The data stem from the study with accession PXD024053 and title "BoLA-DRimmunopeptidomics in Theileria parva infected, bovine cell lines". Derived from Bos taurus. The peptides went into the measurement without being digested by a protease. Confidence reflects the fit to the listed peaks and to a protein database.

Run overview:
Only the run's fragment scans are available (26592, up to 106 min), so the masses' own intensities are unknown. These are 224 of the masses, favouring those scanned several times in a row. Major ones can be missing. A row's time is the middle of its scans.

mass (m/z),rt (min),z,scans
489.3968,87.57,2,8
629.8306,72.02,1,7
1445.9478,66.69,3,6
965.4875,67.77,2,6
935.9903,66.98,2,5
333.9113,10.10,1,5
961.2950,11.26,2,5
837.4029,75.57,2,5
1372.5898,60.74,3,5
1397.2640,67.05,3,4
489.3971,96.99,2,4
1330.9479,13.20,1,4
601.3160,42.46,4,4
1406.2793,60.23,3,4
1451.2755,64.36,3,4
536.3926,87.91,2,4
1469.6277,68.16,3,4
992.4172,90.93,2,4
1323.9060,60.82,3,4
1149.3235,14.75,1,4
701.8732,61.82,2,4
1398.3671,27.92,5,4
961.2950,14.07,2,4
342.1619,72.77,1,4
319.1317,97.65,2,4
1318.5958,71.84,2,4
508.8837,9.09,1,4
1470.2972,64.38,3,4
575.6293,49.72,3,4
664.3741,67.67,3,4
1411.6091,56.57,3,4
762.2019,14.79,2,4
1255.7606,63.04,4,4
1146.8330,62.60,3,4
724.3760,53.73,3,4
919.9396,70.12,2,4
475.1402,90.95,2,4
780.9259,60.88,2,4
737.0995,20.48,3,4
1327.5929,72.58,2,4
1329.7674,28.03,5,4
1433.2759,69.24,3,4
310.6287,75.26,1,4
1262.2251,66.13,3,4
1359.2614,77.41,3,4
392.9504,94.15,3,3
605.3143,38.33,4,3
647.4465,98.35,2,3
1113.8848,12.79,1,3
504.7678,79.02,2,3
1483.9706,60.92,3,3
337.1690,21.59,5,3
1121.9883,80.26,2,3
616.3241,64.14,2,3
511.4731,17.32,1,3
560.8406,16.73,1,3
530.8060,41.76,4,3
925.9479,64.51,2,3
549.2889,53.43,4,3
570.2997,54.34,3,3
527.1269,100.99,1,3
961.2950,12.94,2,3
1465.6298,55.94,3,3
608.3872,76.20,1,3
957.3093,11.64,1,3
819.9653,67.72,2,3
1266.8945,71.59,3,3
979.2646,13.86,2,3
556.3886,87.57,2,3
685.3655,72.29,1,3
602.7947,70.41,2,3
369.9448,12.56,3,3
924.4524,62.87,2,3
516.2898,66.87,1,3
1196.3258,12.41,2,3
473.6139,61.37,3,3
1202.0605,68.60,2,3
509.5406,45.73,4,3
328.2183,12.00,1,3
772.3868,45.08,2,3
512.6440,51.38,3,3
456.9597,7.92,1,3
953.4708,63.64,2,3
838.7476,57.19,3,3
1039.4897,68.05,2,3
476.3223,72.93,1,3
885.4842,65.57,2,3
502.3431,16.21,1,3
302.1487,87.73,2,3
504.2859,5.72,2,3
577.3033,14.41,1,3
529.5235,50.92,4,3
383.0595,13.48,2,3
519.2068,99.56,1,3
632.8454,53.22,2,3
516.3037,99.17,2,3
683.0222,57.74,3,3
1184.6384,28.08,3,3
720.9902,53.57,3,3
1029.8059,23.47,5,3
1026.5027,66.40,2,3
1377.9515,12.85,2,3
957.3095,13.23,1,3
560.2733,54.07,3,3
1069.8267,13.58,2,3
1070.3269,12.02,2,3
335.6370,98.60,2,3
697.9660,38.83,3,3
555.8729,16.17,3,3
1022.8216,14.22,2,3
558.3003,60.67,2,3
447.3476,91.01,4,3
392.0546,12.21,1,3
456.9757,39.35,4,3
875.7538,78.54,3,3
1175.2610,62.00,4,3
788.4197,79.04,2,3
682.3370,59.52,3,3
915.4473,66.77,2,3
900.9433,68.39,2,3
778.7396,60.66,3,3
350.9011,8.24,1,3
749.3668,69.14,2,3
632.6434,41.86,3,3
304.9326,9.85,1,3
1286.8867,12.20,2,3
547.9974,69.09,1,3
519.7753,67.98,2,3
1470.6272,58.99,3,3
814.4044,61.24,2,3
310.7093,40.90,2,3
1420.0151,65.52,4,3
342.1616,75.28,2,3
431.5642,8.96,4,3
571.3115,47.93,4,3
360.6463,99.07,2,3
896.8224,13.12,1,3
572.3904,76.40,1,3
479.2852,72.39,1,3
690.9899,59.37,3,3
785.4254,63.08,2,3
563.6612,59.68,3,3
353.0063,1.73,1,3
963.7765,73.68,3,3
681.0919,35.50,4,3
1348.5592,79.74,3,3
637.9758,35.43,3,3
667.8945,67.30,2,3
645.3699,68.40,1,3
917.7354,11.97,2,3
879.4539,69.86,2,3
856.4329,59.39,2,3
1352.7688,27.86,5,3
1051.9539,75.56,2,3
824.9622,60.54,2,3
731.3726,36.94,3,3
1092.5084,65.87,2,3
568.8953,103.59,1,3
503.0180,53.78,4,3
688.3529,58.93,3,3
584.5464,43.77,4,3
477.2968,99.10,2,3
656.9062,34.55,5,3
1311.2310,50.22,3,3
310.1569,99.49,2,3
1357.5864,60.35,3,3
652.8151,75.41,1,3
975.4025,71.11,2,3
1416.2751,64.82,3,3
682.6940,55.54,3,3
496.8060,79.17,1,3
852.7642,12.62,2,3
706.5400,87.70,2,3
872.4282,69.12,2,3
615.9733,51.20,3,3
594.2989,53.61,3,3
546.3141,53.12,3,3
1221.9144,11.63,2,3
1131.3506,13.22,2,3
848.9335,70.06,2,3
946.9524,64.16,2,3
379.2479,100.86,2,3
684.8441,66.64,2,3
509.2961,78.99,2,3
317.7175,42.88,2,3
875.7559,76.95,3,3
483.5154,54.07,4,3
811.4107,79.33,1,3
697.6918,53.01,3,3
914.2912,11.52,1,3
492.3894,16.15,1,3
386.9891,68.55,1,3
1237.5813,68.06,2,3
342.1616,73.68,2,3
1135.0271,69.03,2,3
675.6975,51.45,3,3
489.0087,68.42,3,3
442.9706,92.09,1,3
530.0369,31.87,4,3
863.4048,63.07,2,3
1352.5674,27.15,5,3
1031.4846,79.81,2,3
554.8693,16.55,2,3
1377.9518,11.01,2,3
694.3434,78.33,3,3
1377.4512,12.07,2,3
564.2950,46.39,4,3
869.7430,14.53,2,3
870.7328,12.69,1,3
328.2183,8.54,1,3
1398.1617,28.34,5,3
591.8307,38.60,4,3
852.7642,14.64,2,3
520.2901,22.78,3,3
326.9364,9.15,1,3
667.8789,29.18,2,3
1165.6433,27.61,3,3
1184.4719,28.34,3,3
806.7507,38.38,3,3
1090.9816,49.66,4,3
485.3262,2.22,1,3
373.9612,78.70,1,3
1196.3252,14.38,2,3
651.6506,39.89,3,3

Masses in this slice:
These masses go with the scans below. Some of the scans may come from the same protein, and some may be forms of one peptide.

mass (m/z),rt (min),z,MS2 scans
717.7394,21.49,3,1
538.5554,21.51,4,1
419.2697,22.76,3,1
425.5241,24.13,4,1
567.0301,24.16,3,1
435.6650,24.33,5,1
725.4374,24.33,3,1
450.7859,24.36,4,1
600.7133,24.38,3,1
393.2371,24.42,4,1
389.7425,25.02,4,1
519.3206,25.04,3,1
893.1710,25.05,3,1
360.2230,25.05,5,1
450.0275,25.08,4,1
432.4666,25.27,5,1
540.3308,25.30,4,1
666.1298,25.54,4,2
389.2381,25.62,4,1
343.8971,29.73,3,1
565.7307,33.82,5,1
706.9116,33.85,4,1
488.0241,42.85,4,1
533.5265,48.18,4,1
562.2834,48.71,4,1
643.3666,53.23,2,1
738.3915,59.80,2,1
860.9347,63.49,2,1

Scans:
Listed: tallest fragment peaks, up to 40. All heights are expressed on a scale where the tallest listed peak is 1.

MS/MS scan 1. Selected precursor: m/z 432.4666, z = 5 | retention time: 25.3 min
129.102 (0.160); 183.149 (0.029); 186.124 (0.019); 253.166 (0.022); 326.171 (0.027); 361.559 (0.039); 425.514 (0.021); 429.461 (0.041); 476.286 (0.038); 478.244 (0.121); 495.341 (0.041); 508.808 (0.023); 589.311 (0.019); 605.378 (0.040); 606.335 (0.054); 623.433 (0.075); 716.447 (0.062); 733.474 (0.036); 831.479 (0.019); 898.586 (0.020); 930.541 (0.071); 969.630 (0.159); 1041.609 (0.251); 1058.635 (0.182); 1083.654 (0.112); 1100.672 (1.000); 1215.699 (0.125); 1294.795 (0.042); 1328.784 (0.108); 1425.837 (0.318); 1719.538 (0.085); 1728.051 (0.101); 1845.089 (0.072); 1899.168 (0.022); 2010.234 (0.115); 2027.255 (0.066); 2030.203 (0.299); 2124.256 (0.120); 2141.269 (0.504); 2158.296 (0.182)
Assignment: KGKKYKPLDLRPKKTRAM (prob. 0.99)
Ion assignments:
| m/z | ion |
|---|---|
| 186.124 | b2 |
| 326.171 | int. PLD |
| 478.244 | y4 |
| 495.341 | int. LRPK |
| 589.311 | y5-17 |
| 605.378 | b5 |
| 606.335 | y5 |
| 716.447 | b6-17 |
| 733.474 | b6 |
| 831.479 | y7 |
| 1041.609 | b9-17 |
| 1058.635 | b9 |
| 1083.654 | y9-17 |
| 1100.672 | y9 |
| 1215.699 | y10 |
| 1328.784 | y11 |
| 1425.837 | y12 |
| 1845.089 | y15 |
| 2030.203 | y17 |
| 2158.296 | precursor |

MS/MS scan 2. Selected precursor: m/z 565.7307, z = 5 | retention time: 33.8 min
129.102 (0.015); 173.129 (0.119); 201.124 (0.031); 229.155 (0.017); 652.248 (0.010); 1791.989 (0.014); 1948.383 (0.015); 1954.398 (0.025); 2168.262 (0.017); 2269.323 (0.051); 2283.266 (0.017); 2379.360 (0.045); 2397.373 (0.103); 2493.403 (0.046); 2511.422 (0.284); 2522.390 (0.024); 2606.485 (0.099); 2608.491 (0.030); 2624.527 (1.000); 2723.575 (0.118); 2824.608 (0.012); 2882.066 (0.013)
Assignment: TVINQTQKENLRKFYKGKKYKPL (prob. 0.90)
Ion assignments:
| m/z | ion |
|---|---|
| 173.129 | a2 |
| 201.124 | b2 |
| 229.155 | y2 |
| 2168.262 | y17 |
| 2269.323 | y18 |
| 2379.360 | y19-18 |
| 2397.373 | y19 |
| 2493.403 | y20-18 |
| 2511.422 | y20 |
| 2606.485 | y21-18 |
| 2624.527 | y21 |
| 2723.575 | y22 |
| 2824.608 | precursor |

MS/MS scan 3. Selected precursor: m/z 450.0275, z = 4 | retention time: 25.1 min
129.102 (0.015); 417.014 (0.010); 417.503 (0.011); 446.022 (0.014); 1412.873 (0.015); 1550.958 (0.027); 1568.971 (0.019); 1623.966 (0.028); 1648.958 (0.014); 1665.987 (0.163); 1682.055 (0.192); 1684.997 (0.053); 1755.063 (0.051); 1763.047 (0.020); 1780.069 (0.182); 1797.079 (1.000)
Assignment: DLRPKKTRAMRRRL (prob. 0.90)
Ion assignments:
| m/z | ion |
|---|---|
| 1412.873 | y11 |
| 1550.958 | y12-18 |
| 1568.971 | y12 |
| 1648.958 | b13-17 |
| 1665.987 | b13 |
| 1682.055 | y13 |
| 1797.079 | precursor |

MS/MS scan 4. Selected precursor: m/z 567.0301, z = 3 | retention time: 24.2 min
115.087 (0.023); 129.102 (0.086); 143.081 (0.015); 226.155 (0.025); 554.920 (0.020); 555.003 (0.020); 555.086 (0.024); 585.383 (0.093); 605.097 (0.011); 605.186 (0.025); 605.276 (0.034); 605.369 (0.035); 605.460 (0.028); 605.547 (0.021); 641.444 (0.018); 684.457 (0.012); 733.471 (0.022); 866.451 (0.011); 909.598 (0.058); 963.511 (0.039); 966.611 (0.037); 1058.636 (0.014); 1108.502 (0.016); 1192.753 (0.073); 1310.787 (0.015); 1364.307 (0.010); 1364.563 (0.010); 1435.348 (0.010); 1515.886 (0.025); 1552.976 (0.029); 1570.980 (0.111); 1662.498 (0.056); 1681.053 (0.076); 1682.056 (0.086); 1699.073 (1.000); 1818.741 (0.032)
Relative to scan 1, this peptide measures about 459.23 Da lighter. Shared peaks include scan 1's b6 and b9. Shifted by that mass: that scan's y9 to 641.444 (y5 here), y12 to 966.611 (y8 here), y17 to 1570.980 (y13 here).
Assignment: KGKKYKPLDLRPKK (prob. 0.90)
Ion assignments:
| m/z | ion |
|---|---|
| 129.102 | y1-18 |
| 641.444 | y5 |
| 733.471 | b6 |
| 966.611 | y8 |
| 1058.636 | b9 |
| 1310.787 | b11-17 |
| 1552.976 | b13 |
| 1570.980 | y13 |
| 1699.073 | precursor |

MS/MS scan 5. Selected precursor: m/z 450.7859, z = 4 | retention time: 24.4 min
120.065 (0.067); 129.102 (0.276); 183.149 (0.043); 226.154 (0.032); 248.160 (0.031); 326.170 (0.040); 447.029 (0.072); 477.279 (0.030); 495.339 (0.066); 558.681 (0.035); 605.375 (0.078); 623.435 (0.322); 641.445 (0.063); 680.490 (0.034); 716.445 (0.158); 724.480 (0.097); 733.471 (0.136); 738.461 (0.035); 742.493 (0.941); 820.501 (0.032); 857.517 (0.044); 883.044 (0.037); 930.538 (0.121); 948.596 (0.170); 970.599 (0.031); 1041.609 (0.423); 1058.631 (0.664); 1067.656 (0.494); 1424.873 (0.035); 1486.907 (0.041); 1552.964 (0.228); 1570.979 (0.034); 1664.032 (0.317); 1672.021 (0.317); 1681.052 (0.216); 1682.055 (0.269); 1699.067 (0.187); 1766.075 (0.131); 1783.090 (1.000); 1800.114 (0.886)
Compared with scan 4, the neutral mass is about 101.05 Da heavier. Recurring here: that scan's b6, b9 and b13. Shifted by that mass: that scan's y5 to 742.493 (y6 here), y8 to 1067.656 (y9 here), y13 to 1672.021 (y14 here).
Assignment: KGKKYKPLDLRPKKT (prob. 0.99)
Ion assignments:
| m/z | ion |
|---|---|
| 120.065 | y1 |
| 226.154 | int. KP |
| 248.160 | y2 |
| 326.170 | int. PLD |
| 477.279 | int. GKKY |
| 495.339 | int. LRPK |
| 605.375 | b5 |
| 716.445 | b6-17 |
| 724.480 | y6-18 |
| 733.471 | b6 |
| 742.493 | y6 |
| 857.517 | y7 |
| 970.599 | y8 |
| 1041.609 | b9-17 |
| 1058.631 | b9 |
| 1067.656 | y9 |
| 1424.873 | b12 |
| 1486.907 | y12 |
| 1552.964 | b13 |
| 1664.032 | b14-17 |
| 1672.021 | y14 |
| 1681.052 | b14 |
| 1682.055 | b14 iso1 |
| 1800.114 | precursor |

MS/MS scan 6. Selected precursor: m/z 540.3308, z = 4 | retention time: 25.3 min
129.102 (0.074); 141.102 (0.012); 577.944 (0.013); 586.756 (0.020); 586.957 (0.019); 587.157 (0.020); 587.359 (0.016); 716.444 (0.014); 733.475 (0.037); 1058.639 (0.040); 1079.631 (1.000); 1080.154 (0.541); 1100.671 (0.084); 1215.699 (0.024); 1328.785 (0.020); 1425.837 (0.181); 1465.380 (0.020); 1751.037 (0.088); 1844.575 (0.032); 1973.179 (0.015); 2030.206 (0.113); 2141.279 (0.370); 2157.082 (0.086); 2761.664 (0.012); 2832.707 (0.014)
The same neutral mass as scan 1, in a different charge state and at about the same time. Shared peaks include that scan's b6, b9, y9, y10, y11, y12 and y17.
Assignment: KGKKYKPLDLRPKKTRAM (prob. 0.90)
Ion assignments:
| m/z | ion |
|---|---|
| 716.444 | b6-17 |
| 733.475 | b6 |
| 1058.639 | b9 |
| 1100.671 | y9 |
| 1215.699 | y10 |
| 1328.785 | y11 |
| 1425.837 | y12 |
| 1973.179 | y16 |
| 2030.206 | y17 |

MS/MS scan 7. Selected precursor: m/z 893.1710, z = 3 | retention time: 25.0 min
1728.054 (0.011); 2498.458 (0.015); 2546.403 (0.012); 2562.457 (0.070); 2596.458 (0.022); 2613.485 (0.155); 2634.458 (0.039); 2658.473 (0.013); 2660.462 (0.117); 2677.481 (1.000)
Assignment: DLRPKKTRAM(ox)RRRLNKHEENL (prob. 0.60); or another sequence or form (prob. 0.40)
Ion assignments:
| m/z | ion |
|---|---|
| 2498.458 | y20-64 |
| 2546.403 | b20 |
| 2562.457 | y20 |
| 2677.481 | precursor |

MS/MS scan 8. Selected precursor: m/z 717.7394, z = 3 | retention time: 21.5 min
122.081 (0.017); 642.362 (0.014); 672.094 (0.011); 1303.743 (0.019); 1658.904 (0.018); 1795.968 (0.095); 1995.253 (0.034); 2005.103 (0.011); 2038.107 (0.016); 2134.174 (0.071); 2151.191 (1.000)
Assignment: LNKHEENLKTKKQQRKE (prob. 0.60); or another sequence or form (prob. 0.40)
Ion assignments:
| m/z | ion |
|---|---|
| 1658.904 | y13 |
| 1795.968 | y14 |
| 2038.107 | y16 |
| 2151.191 | precursor |

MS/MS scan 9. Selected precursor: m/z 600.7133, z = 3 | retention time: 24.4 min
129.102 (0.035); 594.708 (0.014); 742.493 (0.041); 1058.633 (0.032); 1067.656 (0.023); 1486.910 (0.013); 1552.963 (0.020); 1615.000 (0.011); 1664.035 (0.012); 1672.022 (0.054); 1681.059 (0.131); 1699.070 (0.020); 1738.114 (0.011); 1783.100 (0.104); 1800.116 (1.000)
Same neutral mass as scan 5, in a different charge state and at about the same time. The peaks in common include scan 5's b9, b13, b14, y6, y9, y12 and y14.
Assignment: KGKKYKPLDLRPKKT (prob. 0.99)
Ion assignments:
| m/z | ion |
|---|---|
| 594.708 | precursor-18^3 |
| 742.493 | y6 |
| 1058.633 | b9 |
| 1067.656 | y9 |
| 1486.910 | y12 |
| 1552.963 | b13 |
| 1615.000 | y13 |
| 1664.035 | b14-17 |
| 1672.022 | y14 |
| 1681.059 | b14 |
| 1800.116 | precursor |

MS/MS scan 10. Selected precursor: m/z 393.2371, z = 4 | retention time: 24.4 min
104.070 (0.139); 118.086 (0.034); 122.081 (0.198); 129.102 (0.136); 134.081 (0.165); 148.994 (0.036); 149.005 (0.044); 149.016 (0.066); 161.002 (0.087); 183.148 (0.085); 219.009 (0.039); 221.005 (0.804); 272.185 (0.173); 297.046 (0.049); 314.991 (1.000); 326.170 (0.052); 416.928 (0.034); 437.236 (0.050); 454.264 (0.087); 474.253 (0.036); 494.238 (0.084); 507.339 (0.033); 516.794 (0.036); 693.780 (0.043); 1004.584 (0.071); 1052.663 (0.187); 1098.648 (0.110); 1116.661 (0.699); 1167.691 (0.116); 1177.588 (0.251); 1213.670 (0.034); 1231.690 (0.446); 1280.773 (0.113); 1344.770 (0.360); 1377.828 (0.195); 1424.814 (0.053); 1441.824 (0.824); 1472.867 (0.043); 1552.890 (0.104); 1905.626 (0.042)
Assignment: KPLDLRPKKTRAM(ox) (prob. 0.90)
Ion assignments:
| m/z | ion |
|---|---|
| 326.170 | int. PLD |
| 437.236 | b4-17 |
| 454.264 | b4 |
| 494.238 | y4 |
| 1052.663 | y9-64 |
| 1098.648 | y9-18 |
| 1116.661 | y9 |
| 1167.691 | y10-64 |
| 1213.670 | y10-18 |
| 1231.690 | y10 |
| 1280.773 | y11-64 |
| 1344.770 | y11 |
| 1377.828 | y12-64 |
| 1441.824 | y12 |

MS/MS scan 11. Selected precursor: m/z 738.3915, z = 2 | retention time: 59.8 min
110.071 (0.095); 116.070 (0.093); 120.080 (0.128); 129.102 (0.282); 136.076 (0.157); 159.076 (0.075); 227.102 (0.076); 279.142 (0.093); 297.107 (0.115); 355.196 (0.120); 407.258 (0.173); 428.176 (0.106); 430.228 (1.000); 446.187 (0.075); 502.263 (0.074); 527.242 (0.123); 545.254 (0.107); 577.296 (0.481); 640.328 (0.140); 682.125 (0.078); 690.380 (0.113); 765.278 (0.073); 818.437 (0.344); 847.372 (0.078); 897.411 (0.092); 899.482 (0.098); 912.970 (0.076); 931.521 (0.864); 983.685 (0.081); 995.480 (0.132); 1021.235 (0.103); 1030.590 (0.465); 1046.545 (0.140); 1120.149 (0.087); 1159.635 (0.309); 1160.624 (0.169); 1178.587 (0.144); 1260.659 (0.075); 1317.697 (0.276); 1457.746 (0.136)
Assignment: ASGTEVIQLFPEKG (prob. 0.99)
Ion assignments:
| m/z | ion |
|---|---|
| 120.080 | immonium F |
| 159.076 | b2 |
| 227.102 | int. PE |
| 355.196 | int. PEK |
| 428.176 | b5-18 |
| 430.228 | y4 |
| 446.187 | b5 |
| 502.263 | int. FPEK |
| 527.242 | b6-18 |
| 545.254 | b6 |
| 577.296 | y5 |
| 640.328 | b7-18 |
| 690.380 | y6 |
| 818.437 | y7 |
| 899.482 | b9 |
| 931.521 | y8 |
| 1030.590 | y9 |
| 1046.545 | b10 |
| 1159.635 | y10 |
| 1317.697 | y12 |

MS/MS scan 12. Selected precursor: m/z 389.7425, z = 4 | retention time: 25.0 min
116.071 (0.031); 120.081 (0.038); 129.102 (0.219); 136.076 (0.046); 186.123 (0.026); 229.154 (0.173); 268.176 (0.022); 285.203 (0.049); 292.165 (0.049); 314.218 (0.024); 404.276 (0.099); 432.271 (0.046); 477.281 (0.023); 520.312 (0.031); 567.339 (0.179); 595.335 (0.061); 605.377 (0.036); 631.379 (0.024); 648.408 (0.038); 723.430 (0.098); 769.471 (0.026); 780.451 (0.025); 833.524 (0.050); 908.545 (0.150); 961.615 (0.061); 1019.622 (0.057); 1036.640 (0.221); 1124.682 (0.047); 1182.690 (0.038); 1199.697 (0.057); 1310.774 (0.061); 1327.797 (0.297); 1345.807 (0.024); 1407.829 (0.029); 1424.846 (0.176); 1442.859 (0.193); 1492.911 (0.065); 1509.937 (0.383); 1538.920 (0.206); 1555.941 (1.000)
Assignment: RKFYKGKKYKPL (prob. 0.99)
Ion assignments:
| m/z | ion |
|---|---|
| 120.081 | immonium F |
| 136.076 | immonium Y |
| 186.123 | int. KG |
| 229.154 | y2 |
| 268.176 | b2-17 |
| 285.203 | b2 |
| 292.165 | int. YK |
| 314.218 | int. KGK |
| 404.276 | a3 |
| 432.271 | b3 |
| 477.281 | int. YKGK |
| 520.312 | y4 |
| 567.339 | a4 |
| 595.335 | b4 |
| 631.379 | y5-17 |
| 648.408 | y5 |
| 723.430 | b5 |
| 780.451 | b6 |
| 833.524 | y7 |
| 908.545 | b7 |
| 961.615 | y8 |
| 1019.622 | b8-17 |
| 1036.640 | b8 |
| 1124.682 | y9 |
| 1199.697 | b9 |
| 1310.774 | b10-17 |
| 1327.797 | b10 |
| 1407.829 | b11-17 |
| 1424.846 | b11 |
| 1555.941 | precursor |

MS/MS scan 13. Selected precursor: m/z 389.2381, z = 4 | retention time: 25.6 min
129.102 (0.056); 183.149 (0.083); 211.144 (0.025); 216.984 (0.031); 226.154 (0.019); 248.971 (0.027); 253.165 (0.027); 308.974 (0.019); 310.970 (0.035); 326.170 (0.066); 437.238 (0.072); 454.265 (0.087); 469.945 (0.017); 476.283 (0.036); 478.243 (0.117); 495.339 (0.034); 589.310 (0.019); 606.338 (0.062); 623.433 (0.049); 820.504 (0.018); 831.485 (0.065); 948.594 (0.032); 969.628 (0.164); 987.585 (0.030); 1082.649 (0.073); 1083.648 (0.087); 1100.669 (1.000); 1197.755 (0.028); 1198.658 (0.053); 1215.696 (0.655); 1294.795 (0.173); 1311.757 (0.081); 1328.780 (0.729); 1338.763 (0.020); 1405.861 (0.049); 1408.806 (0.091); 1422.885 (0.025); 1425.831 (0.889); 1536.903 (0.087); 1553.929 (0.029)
Compared with scan 10, this peptide measures about 16.00 Da lighter. The peaks in common include scan 10's b4. Moved by the same mass: that scan's y4 to 478.243, y9 to 1100.669, y10 to 1215.696, y11 to 1328.780, y12 to 1425.831.
Assignment: KPLDLRPKKTRAM (prob. 0.99)
Ion assignments:
| m/z | ion |
|---|---|
| 183.149 | int. PL-28 |
| 211.144 | int. PL |
| 226.154 | b2 |
| 326.170 | int. PLD |
| 437.238 | b4-17 |
| 454.265 | b4 |
| 478.243 | y4 |
| 495.339 | int. LRPK |
| 589.310 | y5-17 |
| 606.338 | y5 |
| 820.504 | b7 |
| 831.485 | y7 |
| 948.594 | b8 |
| 987.585 | y8 |
| 1083.648 | y9-17 |
| 1100.669 | y9 |
| 1215.696 | y10 |
| 1311.757 | y11-17 |
| 1328.780 | y11 |
| 1408.806 | y12-17 |
| 1425.831 | y12 |
| 1553.929 | precursor |

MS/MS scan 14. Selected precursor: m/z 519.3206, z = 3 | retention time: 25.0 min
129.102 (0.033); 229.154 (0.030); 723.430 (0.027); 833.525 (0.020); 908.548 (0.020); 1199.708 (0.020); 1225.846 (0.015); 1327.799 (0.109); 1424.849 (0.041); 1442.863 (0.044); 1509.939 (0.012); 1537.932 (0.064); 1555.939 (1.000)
The same neutral mass as scan 12, in a different charge state and at about the same time. Recurring here: scan 12's b5, b7, b9, b10, b11, y2 and y7.
Assignment: RKFYKGKKYKPL (prob. 0.90)
Ion assignments:
| m/z | ion |
|---|---|
| 229.154 | y2 |
| 723.430 | b5 |
| 833.525 | y7 |
| 908.548 | b7 |
| 1199.708 | b9 |
| 1327.799 | b10 |
| 1424.849 | b11 |
| 1555.939 | precursor |

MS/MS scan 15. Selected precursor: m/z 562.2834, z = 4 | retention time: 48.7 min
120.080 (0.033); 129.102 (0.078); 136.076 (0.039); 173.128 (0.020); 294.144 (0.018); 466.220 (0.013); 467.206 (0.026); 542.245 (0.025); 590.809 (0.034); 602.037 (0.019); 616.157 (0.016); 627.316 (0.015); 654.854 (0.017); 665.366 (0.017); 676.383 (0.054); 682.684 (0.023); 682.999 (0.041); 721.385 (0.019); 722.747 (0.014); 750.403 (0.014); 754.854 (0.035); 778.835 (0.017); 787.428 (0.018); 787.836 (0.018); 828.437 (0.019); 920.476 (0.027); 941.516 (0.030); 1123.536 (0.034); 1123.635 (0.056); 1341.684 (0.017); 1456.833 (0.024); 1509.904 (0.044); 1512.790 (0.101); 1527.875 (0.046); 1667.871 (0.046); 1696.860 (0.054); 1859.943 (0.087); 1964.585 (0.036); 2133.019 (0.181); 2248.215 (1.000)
Assignment: LSGEYSIIGRTMVVHEKPDD (prob. 0.35); or another sequence or form (prob. 0.65)
Ion assignments:
| m/z | ion |
|---|---|
| 136.076 | immonium Y |
| 173.128 | a2 |
| 920.476 | b9 |
| 1696.860 | y15 |
| 1859.943 | y16 |
| 2133.019 | y19 |

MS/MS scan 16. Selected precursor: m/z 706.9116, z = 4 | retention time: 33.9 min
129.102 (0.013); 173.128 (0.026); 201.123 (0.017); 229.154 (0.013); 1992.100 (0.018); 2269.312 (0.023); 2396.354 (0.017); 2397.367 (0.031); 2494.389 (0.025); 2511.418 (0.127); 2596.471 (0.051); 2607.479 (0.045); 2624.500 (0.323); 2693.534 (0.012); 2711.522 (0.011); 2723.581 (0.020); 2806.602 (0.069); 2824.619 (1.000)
The same neutral mass as scan 2, in a different charge state and at about the same time. Shared peaks include that scan's b2, y2, y18, y19, y20, y21 and y22.
Assignment: TVINQTQKENLRKFYKGKKYKPL (prob. 0.90)
Ion assignments:
| m/z | ion |
|---|---|
| 173.128 | a2 |
| 201.123 | b2 |
| 229.154 | y2 |
| 1992.100 | b16 |
| 2269.312 | y18 |
| 2397.367 | y19 |
| 2494.389 | y20-17 |
| 2511.418 | y20 |
| 2596.471 | b21 |
| 2607.479 | y21-17 |
| 2624.500 | y21 |
| 2693.534 | b22 |
| 2723.581 | y22 |
| 2824.619 | precursor |

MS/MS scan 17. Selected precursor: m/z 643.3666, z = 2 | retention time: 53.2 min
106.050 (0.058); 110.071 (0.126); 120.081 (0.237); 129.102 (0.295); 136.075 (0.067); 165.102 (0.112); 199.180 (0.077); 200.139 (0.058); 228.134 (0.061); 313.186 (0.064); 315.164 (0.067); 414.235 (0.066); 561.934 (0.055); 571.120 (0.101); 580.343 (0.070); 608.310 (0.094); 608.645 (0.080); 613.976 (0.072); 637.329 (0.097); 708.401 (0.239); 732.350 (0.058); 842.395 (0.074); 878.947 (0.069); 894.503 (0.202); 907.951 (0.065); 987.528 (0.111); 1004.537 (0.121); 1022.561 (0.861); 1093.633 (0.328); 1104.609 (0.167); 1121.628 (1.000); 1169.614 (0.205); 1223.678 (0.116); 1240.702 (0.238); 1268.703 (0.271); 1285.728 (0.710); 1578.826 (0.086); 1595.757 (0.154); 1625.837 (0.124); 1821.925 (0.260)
Assignment: PSKGPLQSVQVF-(amid) (prob. 0.99)
Ion assignments:
| m/z | ion |
|---|---|
| 120.081 | immonium F |
| 165.102 | y1 |
| 200.139 | int. VQ-28 |
| 228.134 | int. VQ |
| 313.186 | b3 |
| 315.164 | int. QSV |
| 414.235 | int. SVQV |
| 580.343 | b6 |
| 708.401 | b7 |
| 894.503 | b9 |
| 1022.561 | b10 |
| 1093.633 | a11 |
| 1104.609 | b11-17 |
| 1121.628 | b11 |
| 1285.728 | precursor |

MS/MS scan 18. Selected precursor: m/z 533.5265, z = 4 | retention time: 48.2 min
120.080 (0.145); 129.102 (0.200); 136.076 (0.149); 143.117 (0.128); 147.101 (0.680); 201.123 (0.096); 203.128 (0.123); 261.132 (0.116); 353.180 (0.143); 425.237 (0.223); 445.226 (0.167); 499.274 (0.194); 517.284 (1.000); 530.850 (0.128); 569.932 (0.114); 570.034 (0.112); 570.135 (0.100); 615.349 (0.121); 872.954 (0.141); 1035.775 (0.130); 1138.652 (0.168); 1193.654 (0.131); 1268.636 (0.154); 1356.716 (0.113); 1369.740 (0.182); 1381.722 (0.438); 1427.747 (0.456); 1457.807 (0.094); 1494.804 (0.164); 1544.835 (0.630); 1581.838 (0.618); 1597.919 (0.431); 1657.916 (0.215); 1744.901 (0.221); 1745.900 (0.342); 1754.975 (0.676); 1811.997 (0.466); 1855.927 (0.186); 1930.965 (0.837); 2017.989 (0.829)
Assignment: LSGEYSIIGRTMVVHEKPD (prob. 0.90)
Ion assignments:
| m/z | ion |
|---|---|
| 136.076 | immonium Y |
| 201.123 | b2 |
| 872.954 | y15^2 |
| 1268.636 | y11 |
| 1381.722 | y12 |
| 1494.804 | y13 |
| 1581.838 | y14 |
| 1744.901 | y15 |
| 1745.900 | y15 iso1 |
| 1855.927 | y16-18 |
| 1930.965 | y17 |
| 2017.989 | y18 |

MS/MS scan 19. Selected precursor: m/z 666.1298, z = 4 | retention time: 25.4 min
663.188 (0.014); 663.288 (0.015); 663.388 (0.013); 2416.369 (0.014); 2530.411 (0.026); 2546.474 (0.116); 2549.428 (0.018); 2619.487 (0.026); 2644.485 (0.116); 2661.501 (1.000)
Assignment: DLRPKKTRAMRRRLNKHEENL (prob. 0.60); or another sequence or form (prob. 0.40)
Ion assignments:
| m/z | ion |
|---|---|
| 2416.369 | b19 |
| 2530.411 | b20 |
| 2546.474 | y20 |
| 2661.501 | precursor |

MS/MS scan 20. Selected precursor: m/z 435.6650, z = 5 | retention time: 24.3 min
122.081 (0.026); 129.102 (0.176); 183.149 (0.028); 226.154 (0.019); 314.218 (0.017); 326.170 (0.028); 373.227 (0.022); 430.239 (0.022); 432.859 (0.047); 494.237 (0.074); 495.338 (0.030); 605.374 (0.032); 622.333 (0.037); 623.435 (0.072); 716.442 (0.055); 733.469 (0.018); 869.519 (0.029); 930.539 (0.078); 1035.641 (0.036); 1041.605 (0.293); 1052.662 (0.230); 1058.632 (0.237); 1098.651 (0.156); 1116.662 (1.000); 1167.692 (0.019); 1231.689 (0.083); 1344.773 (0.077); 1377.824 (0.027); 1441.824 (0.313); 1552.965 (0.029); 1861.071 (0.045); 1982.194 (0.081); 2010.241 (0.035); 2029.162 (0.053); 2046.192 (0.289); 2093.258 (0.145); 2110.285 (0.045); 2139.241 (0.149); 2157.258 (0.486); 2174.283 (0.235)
Compared with scan 1, the neutral mass is about 15.99 Da heavier. Shared peaks include that scan's b5, b6 and b9. Shifted by that mass: that scan's y4 to 494.237, y5 to 622.333, y9 to 1116.662, y10 to 1231.689, y11 to 1344.773.
Assignment: KGKKYKPLDLRPKKTRAM(ox) (prob. 0.99)
Ion assignments:
| m/z | ion |
|---|---|
| 226.154 | int. KP |
| 314.218 | b3 |
| 326.170 | int. PLD |
| 430.239 | y4-64 |
| 494.237 | y4 |
| 495.338 | int. LRPK |
| 605.374 | b5 |
| 622.333 | y5 |
| 716.442 | b6-17 |
| 733.469 | b6 |
| 1041.605 | b9-17 |
| 1052.662 | y9-64 |
| 1058.632 | b9 |
| 1098.651 | y9-18 |
| 1116.662 | y9 |
| 1167.692 | y10-64 |
| 1231.689 | y10 |
| 1344.773 | y11 |
| 1377.824 | y12-64 |
| 1441.824 | y12 |
| 1552.965 | b13 |
| 1861.071 | y15 |
| 1982.194 | y17-64 |
| 2029.162 | y17-17 |
| 2046.192 | y17 |
| 2174.283 | precursor |

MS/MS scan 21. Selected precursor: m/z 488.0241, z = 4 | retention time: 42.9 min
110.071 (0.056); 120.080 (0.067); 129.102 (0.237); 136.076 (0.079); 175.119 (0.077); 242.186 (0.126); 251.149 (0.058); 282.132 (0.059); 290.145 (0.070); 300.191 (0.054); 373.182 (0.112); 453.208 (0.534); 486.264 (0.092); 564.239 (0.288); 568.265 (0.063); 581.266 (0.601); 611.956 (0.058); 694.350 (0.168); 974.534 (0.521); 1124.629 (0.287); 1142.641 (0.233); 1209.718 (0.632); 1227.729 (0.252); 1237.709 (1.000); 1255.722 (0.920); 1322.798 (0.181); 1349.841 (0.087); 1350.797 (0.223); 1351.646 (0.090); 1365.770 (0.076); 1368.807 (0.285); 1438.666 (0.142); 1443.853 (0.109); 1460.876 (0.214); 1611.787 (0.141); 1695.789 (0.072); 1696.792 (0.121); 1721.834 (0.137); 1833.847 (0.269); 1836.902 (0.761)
Assignment: EASKKEIKDILIQYDR (prob. 0.45); or EASKKEIKDIIIQYDR (prob. 0.45)
The I/L forms fit the peaks equally well.
Ion assignments under the best match:
| m/z | ion |
|---|---|
| 136.076 | immonium Y |
| 175.119 | y1 |
| 242.186 | int. IK |
| 282.132 | y4-18^2 |
| 290.145 | y2 |
| 453.208 | y3 |
| 564.239 | y4-17 |
| 581.266 | y4 |
| 694.350 | y5 |
| 1124.629 | b10-18 |
| 1142.641 | b10 |
| 1227.729 | a11 |
| 1237.709 | b11-18 |
| 1255.722 | b11 |
| 1350.797 | b12-18 |
| 1368.807 | b12 |

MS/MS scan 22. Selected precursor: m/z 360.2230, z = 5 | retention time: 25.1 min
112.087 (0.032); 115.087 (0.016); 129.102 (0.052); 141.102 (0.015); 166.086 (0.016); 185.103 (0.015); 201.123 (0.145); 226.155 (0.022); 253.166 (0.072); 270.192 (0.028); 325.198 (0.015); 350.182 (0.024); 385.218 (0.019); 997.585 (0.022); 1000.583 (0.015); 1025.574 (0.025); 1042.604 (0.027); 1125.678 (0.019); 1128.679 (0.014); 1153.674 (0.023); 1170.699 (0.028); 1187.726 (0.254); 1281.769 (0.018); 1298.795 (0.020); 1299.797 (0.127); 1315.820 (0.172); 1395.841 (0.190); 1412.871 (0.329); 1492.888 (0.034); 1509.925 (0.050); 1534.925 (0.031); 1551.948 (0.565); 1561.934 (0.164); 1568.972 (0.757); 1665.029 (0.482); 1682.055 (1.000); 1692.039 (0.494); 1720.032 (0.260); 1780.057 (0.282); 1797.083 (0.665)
The same neutral mass as scan 3, in a different charge state and at about the same time. Recurring here: scan 3's y11, y12 and y13.
Assignment: DLRPKKTRAMRRRL (prob. 0.90)
Ion assignments:
| m/z | ion |
|---|---|
| 112.087 | immonium R-17 |
| 201.123 | a2 |
| 226.155 | int. PK |
| 270.192 | y2-18 |
| 385.218 | b3 |
| 1042.604 | y8-17 |
| 1170.699 | y9-17 |
| 1187.726 | y9 |
| 1298.795 | y10-17 |
| 1315.820 | y10 |
| 1395.841 | y11-17 |
| 1412.871 | y11 |
| 1551.948 | y12-17 |
| 1568.972 | y12 |
| 1665.029 | y13-17 |
| 1682.055 | y13 |
| 1797.083 | precursor |

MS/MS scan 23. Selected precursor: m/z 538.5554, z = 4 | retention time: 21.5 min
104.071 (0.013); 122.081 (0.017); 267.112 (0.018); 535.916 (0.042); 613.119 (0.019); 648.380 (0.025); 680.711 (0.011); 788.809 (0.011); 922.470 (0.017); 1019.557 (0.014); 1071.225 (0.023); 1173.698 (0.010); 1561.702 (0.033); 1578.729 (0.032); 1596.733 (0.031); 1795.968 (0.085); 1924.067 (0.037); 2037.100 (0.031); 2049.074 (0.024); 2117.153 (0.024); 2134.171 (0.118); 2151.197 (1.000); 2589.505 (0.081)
Assignment: LNKHEENLKTKKQQRKE (prob. 0.90)
Ion assignments:
| m/z | ion |
|---|---|
| 1019.557 | y16^2 |
| 1173.698 | y9 |
| 1795.968 | y14 |
| 1924.067 | y15 |
| 2151.197 | precursor |

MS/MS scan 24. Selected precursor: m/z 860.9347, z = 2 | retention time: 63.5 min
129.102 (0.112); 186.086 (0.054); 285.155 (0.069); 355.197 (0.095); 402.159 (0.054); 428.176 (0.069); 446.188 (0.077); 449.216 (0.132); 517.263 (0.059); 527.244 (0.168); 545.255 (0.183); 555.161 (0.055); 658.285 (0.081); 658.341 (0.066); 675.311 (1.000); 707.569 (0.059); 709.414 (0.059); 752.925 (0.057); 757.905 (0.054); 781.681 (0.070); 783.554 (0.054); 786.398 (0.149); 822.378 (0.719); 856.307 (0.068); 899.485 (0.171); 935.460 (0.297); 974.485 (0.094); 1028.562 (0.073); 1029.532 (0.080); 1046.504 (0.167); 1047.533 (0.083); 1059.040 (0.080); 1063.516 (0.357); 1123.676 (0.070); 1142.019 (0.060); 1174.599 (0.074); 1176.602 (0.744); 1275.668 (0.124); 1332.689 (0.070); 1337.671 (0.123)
Against scan 11, this peptide measures about 245.09 Da heavier. Shared peaks include scan 11's b5, b6 and b9. Moved by the same mass: that scan's y4 to 675.311 (y6 here), y5 to 822.378 (y7 here), y6 to 935.460 (y8 here), y7 to 1063.516 (y9 here), y8 to 1176.602 (y10 here).
Assignment: ASGTEVIQLFPEKGNM (prob. 0.90)
Ion assignments:
| m/z | ion |
|---|---|
| 355.197 | int. PEK |
| 428.176 | b5-18 |
| 446.188 | b5 |
| 449.216 | y4 |
| 517.263 | a6 |
| 527.244 | b6-18 |
| 545.255 | b6 |
| 658.285 | y6-17 |
| 658.341 | b7 |
| 675.311 | y6 |
| 786.398 | b8 |
| 822.378 | y7 |
| 899.485 | b9 |
| 935.460 | y8 |
| 1029.532 | b10-17 |
| 1046.504 | y9-17 |
| 1063.516 | y9 |
| 1176.602 | y10 |
| 1275.668 | y11 |

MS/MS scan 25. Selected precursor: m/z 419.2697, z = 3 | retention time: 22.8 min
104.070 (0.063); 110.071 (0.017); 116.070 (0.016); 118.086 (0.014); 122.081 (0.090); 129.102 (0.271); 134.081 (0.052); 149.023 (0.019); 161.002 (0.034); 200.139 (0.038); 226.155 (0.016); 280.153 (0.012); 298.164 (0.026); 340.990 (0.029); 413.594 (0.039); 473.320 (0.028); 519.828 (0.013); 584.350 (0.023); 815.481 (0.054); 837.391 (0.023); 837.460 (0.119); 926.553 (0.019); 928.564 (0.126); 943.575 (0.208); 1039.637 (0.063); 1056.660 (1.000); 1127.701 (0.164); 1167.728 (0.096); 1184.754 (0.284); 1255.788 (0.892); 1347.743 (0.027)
Assignment: AKIKARDLRGK (prob. 0.98)
Ion assignments:
| m/z | ion |
|---|---|
| 129.102 | y1-18 |
| 200.139 | b2 |
| 413.594 | precursor-17^3 |
| 473.320 | y4 |
| 519.828 | y9-18^2 |
| 815.481 | y7 |
| 926.553 | y8-17 |
| 943.575 | y8 |
| 1039.637 | y9-17 |
| 1056.660 | y9 |
| 1167.728 | y10-17 |
| 1184.754 | y10 |
| 1255.788 | precursor |

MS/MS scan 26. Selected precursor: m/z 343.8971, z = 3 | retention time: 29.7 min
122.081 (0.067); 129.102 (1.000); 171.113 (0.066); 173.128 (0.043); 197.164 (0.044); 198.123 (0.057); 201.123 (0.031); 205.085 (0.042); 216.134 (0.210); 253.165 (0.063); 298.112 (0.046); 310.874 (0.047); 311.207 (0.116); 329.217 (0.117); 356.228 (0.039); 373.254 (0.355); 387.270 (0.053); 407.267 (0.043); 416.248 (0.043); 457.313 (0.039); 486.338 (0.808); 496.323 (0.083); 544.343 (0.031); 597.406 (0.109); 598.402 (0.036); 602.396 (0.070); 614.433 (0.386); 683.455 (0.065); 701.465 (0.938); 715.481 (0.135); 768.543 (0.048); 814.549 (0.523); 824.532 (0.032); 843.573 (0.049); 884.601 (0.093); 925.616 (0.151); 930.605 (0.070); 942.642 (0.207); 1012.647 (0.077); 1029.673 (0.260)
Assignment: SKLSKIRVV (prob. 0.99)
Ion assignments:
| m/z | ion |
|---|---|
| 173.128 | int. LS-28 |
| 198.123 | b2-18 |
| 201.123 | int. LS |
| 216.134 | b2 |
| 311.207 | b3-18 |
| 329.217 | b3 |
| 356.228 | y3-17 |
| 373.254 | y3 |
| 407.267 | b7^2 |
| 416.248 | b4 |
| 457.313 | int. KLSK |
| 486.338 | y4 |
| 544.343 | b5 |
| 597.406 | y5-17 |
| 614.433 | y5 |
| 683.455 | y6-18 |
| 701.465 | y6 |
| 814.549 | y7 |
| 925.616 | y8-17 |
| 942.642 | y8 |
| 1029.673 | precursor |

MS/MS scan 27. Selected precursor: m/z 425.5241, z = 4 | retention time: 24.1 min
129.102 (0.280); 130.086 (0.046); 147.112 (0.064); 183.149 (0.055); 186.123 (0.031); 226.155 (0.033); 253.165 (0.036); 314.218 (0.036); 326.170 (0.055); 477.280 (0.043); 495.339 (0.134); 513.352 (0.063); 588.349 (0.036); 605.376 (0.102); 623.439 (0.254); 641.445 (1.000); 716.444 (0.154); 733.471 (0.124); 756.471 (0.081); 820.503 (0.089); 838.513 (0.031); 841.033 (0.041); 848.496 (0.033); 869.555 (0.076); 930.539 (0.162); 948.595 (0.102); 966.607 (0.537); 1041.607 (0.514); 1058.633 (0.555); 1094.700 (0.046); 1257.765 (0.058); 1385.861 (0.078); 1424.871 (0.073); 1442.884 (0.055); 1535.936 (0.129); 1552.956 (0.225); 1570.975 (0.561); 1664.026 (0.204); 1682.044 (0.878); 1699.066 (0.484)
The same neutral mass as scan 4, at another charge and at about the same time. Shared peaks include that scan's b6, b9, b13, y5, y8 and y13.
Assignment: KGKKYKPLDLRPKK (prob. 0.99)
Ion assignments:
| m/z | ion |
|---|---|
| 129.102 | y1-18 |
| 130.086 | y1-17 |
| 147.112 | y1 |
| 186.123 | b2 |
| 226.155 | int. KP |
| 314.218 | b3 |
| 326.170 | int. PLD |
| 477.280 | int. GKKY |
| 495.339 | int. LRPK |
| 588.349 | b5-17 |
| 605.376 | b5 |
| 641.445 | y5 |
| 716.444 | b6-17 |
| 733.471 | b6 |
| 756.471 | y6 |
| 869.555 | y7 |
| 948.595 | y8-18 |
| 966.607 | y8 |
| 1041.607 | b9-17 |
| 1058.633 | b9 |
| 1094.700 | y9 |
| 1257.765 | y10 |
| 1385.861 | y11 |
| 1424.871 | b12 |
| 1535.936 | b13-17 |
| 1552.956 | b13 |
| 1570.975 | y13 |
| 1699.066 | precursor |

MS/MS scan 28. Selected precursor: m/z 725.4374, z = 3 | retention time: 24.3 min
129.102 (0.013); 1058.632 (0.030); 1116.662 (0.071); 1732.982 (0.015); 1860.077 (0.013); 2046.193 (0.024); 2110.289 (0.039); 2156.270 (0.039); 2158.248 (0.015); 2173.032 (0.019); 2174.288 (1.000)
The same neutral mass as scan 20, at another charge and at about the same time. Shared peaks include that scan's b9, y9 and y17.
Assignment: KGKKYKPLDLRPKKTRAM(ox) (prob. 0.60); or another sequence or form (prob. 0.40)
Ion assignments:
| m/z | ion |
|---|---|
| 1058.632 | b9 |
| 1116.662 | y9 |
| 1732.982 | y14 |
| 2046.193 | y17 |
| 2174.288 | precursor |

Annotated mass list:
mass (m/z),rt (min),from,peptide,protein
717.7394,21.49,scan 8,LNKHEENLKTKKQQRKE (uncertain),"RPL35, if the peptide is right"
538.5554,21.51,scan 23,LNKHEENLKTKKQQRKE,RPL35
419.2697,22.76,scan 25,AKIKARDLRGK,RPL35
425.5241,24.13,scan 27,KGKKYKPLDLRPKK,RPL35
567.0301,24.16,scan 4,KGKKYKPLDLRPKK,RPL35
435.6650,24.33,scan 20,KGKKYKPLDLRPKKTRAM(ox),RPL35
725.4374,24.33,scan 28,KGKKYKPLDLRPKKTRAM(ox) (uncertain),"RPL35, if the peptide is right"
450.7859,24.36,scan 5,KGKKYKPLDLRPKKT,RPL35
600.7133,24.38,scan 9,KGKKYKPLDLRPKKT,RPL35
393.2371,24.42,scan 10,KPLDLRPKKTRAM(ox),RPL35
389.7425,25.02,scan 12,RKFYKGKKYKPL,RPL35
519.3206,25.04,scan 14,RKFYKGKKYKPL,RPL35
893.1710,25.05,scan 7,DLRPKKTRAM(ox)RRRLNKHEENL (uncertain),"RPL35, if the peptide is right"
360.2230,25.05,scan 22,DLRPKKTRAMRRRL,RPL35
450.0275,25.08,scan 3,DLRPKKTRAMRRRL,RPL35
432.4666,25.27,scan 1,KGKKYKPLDLRPKKTRAM,RPL35
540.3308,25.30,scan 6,KGKKYKPLDLRPKKTRAM,RPL35
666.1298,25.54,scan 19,DLRPKKTRAMRRRLNKHEENL (uncertain),"RPL35, if the peptide is right"
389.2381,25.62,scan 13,KPLDLRPKKTRAM,RPL35
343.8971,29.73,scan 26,SKLSKIRVV,RPL35
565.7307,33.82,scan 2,TVINQTQKENLRKFYKGKKYKPL,RPL35
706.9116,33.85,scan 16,TVINQTQKENLRKFYKGKKYKPL,RPL35
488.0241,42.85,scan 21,EASKKEIKDILIQYDR (I or L uncertain),RPS16
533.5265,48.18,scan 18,LSGEYSIIGRTMVVHEKPD,SOD1
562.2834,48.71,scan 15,LSGEYSIIGRTMVVHEKPDD (only a guess),"SOD1, if the peptide is right"
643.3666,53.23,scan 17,PSKGPLQSVQVF-(amid),RPS16
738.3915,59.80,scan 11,ASGTEVIQLFPEKG,AIFM1
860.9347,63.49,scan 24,ASGTEVIQLFPEKGNM,AIFM1

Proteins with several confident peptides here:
- Scans 1, 2, 3, 4, 5, 6, 9, 10, 12, 13, 14, 16, 20, 22, 23, 25, 26 and 27: 10 peptides of Large ribosomal subunit protein uL29 (RPL35, Q3MHM7). These scans cover residues 2-12, 42-50 and 59-111 of its 123 residues. Scans 7, 8, 19 and 28 may belong here too.
- Scans 11 and 24: 2 peptides of Apoptosis-inducing factor 1, mitochondrial (AIFM1, A0AAA9SP56). These scans cover residues 325-340 of its 696 residues.
- Scans 17 and 21: 2 peptides of Small ribosomal subunit protein uS9 (RPS16, Q3T0X6). These scans cover residues 2-13 and 102-117 of its 146 residues.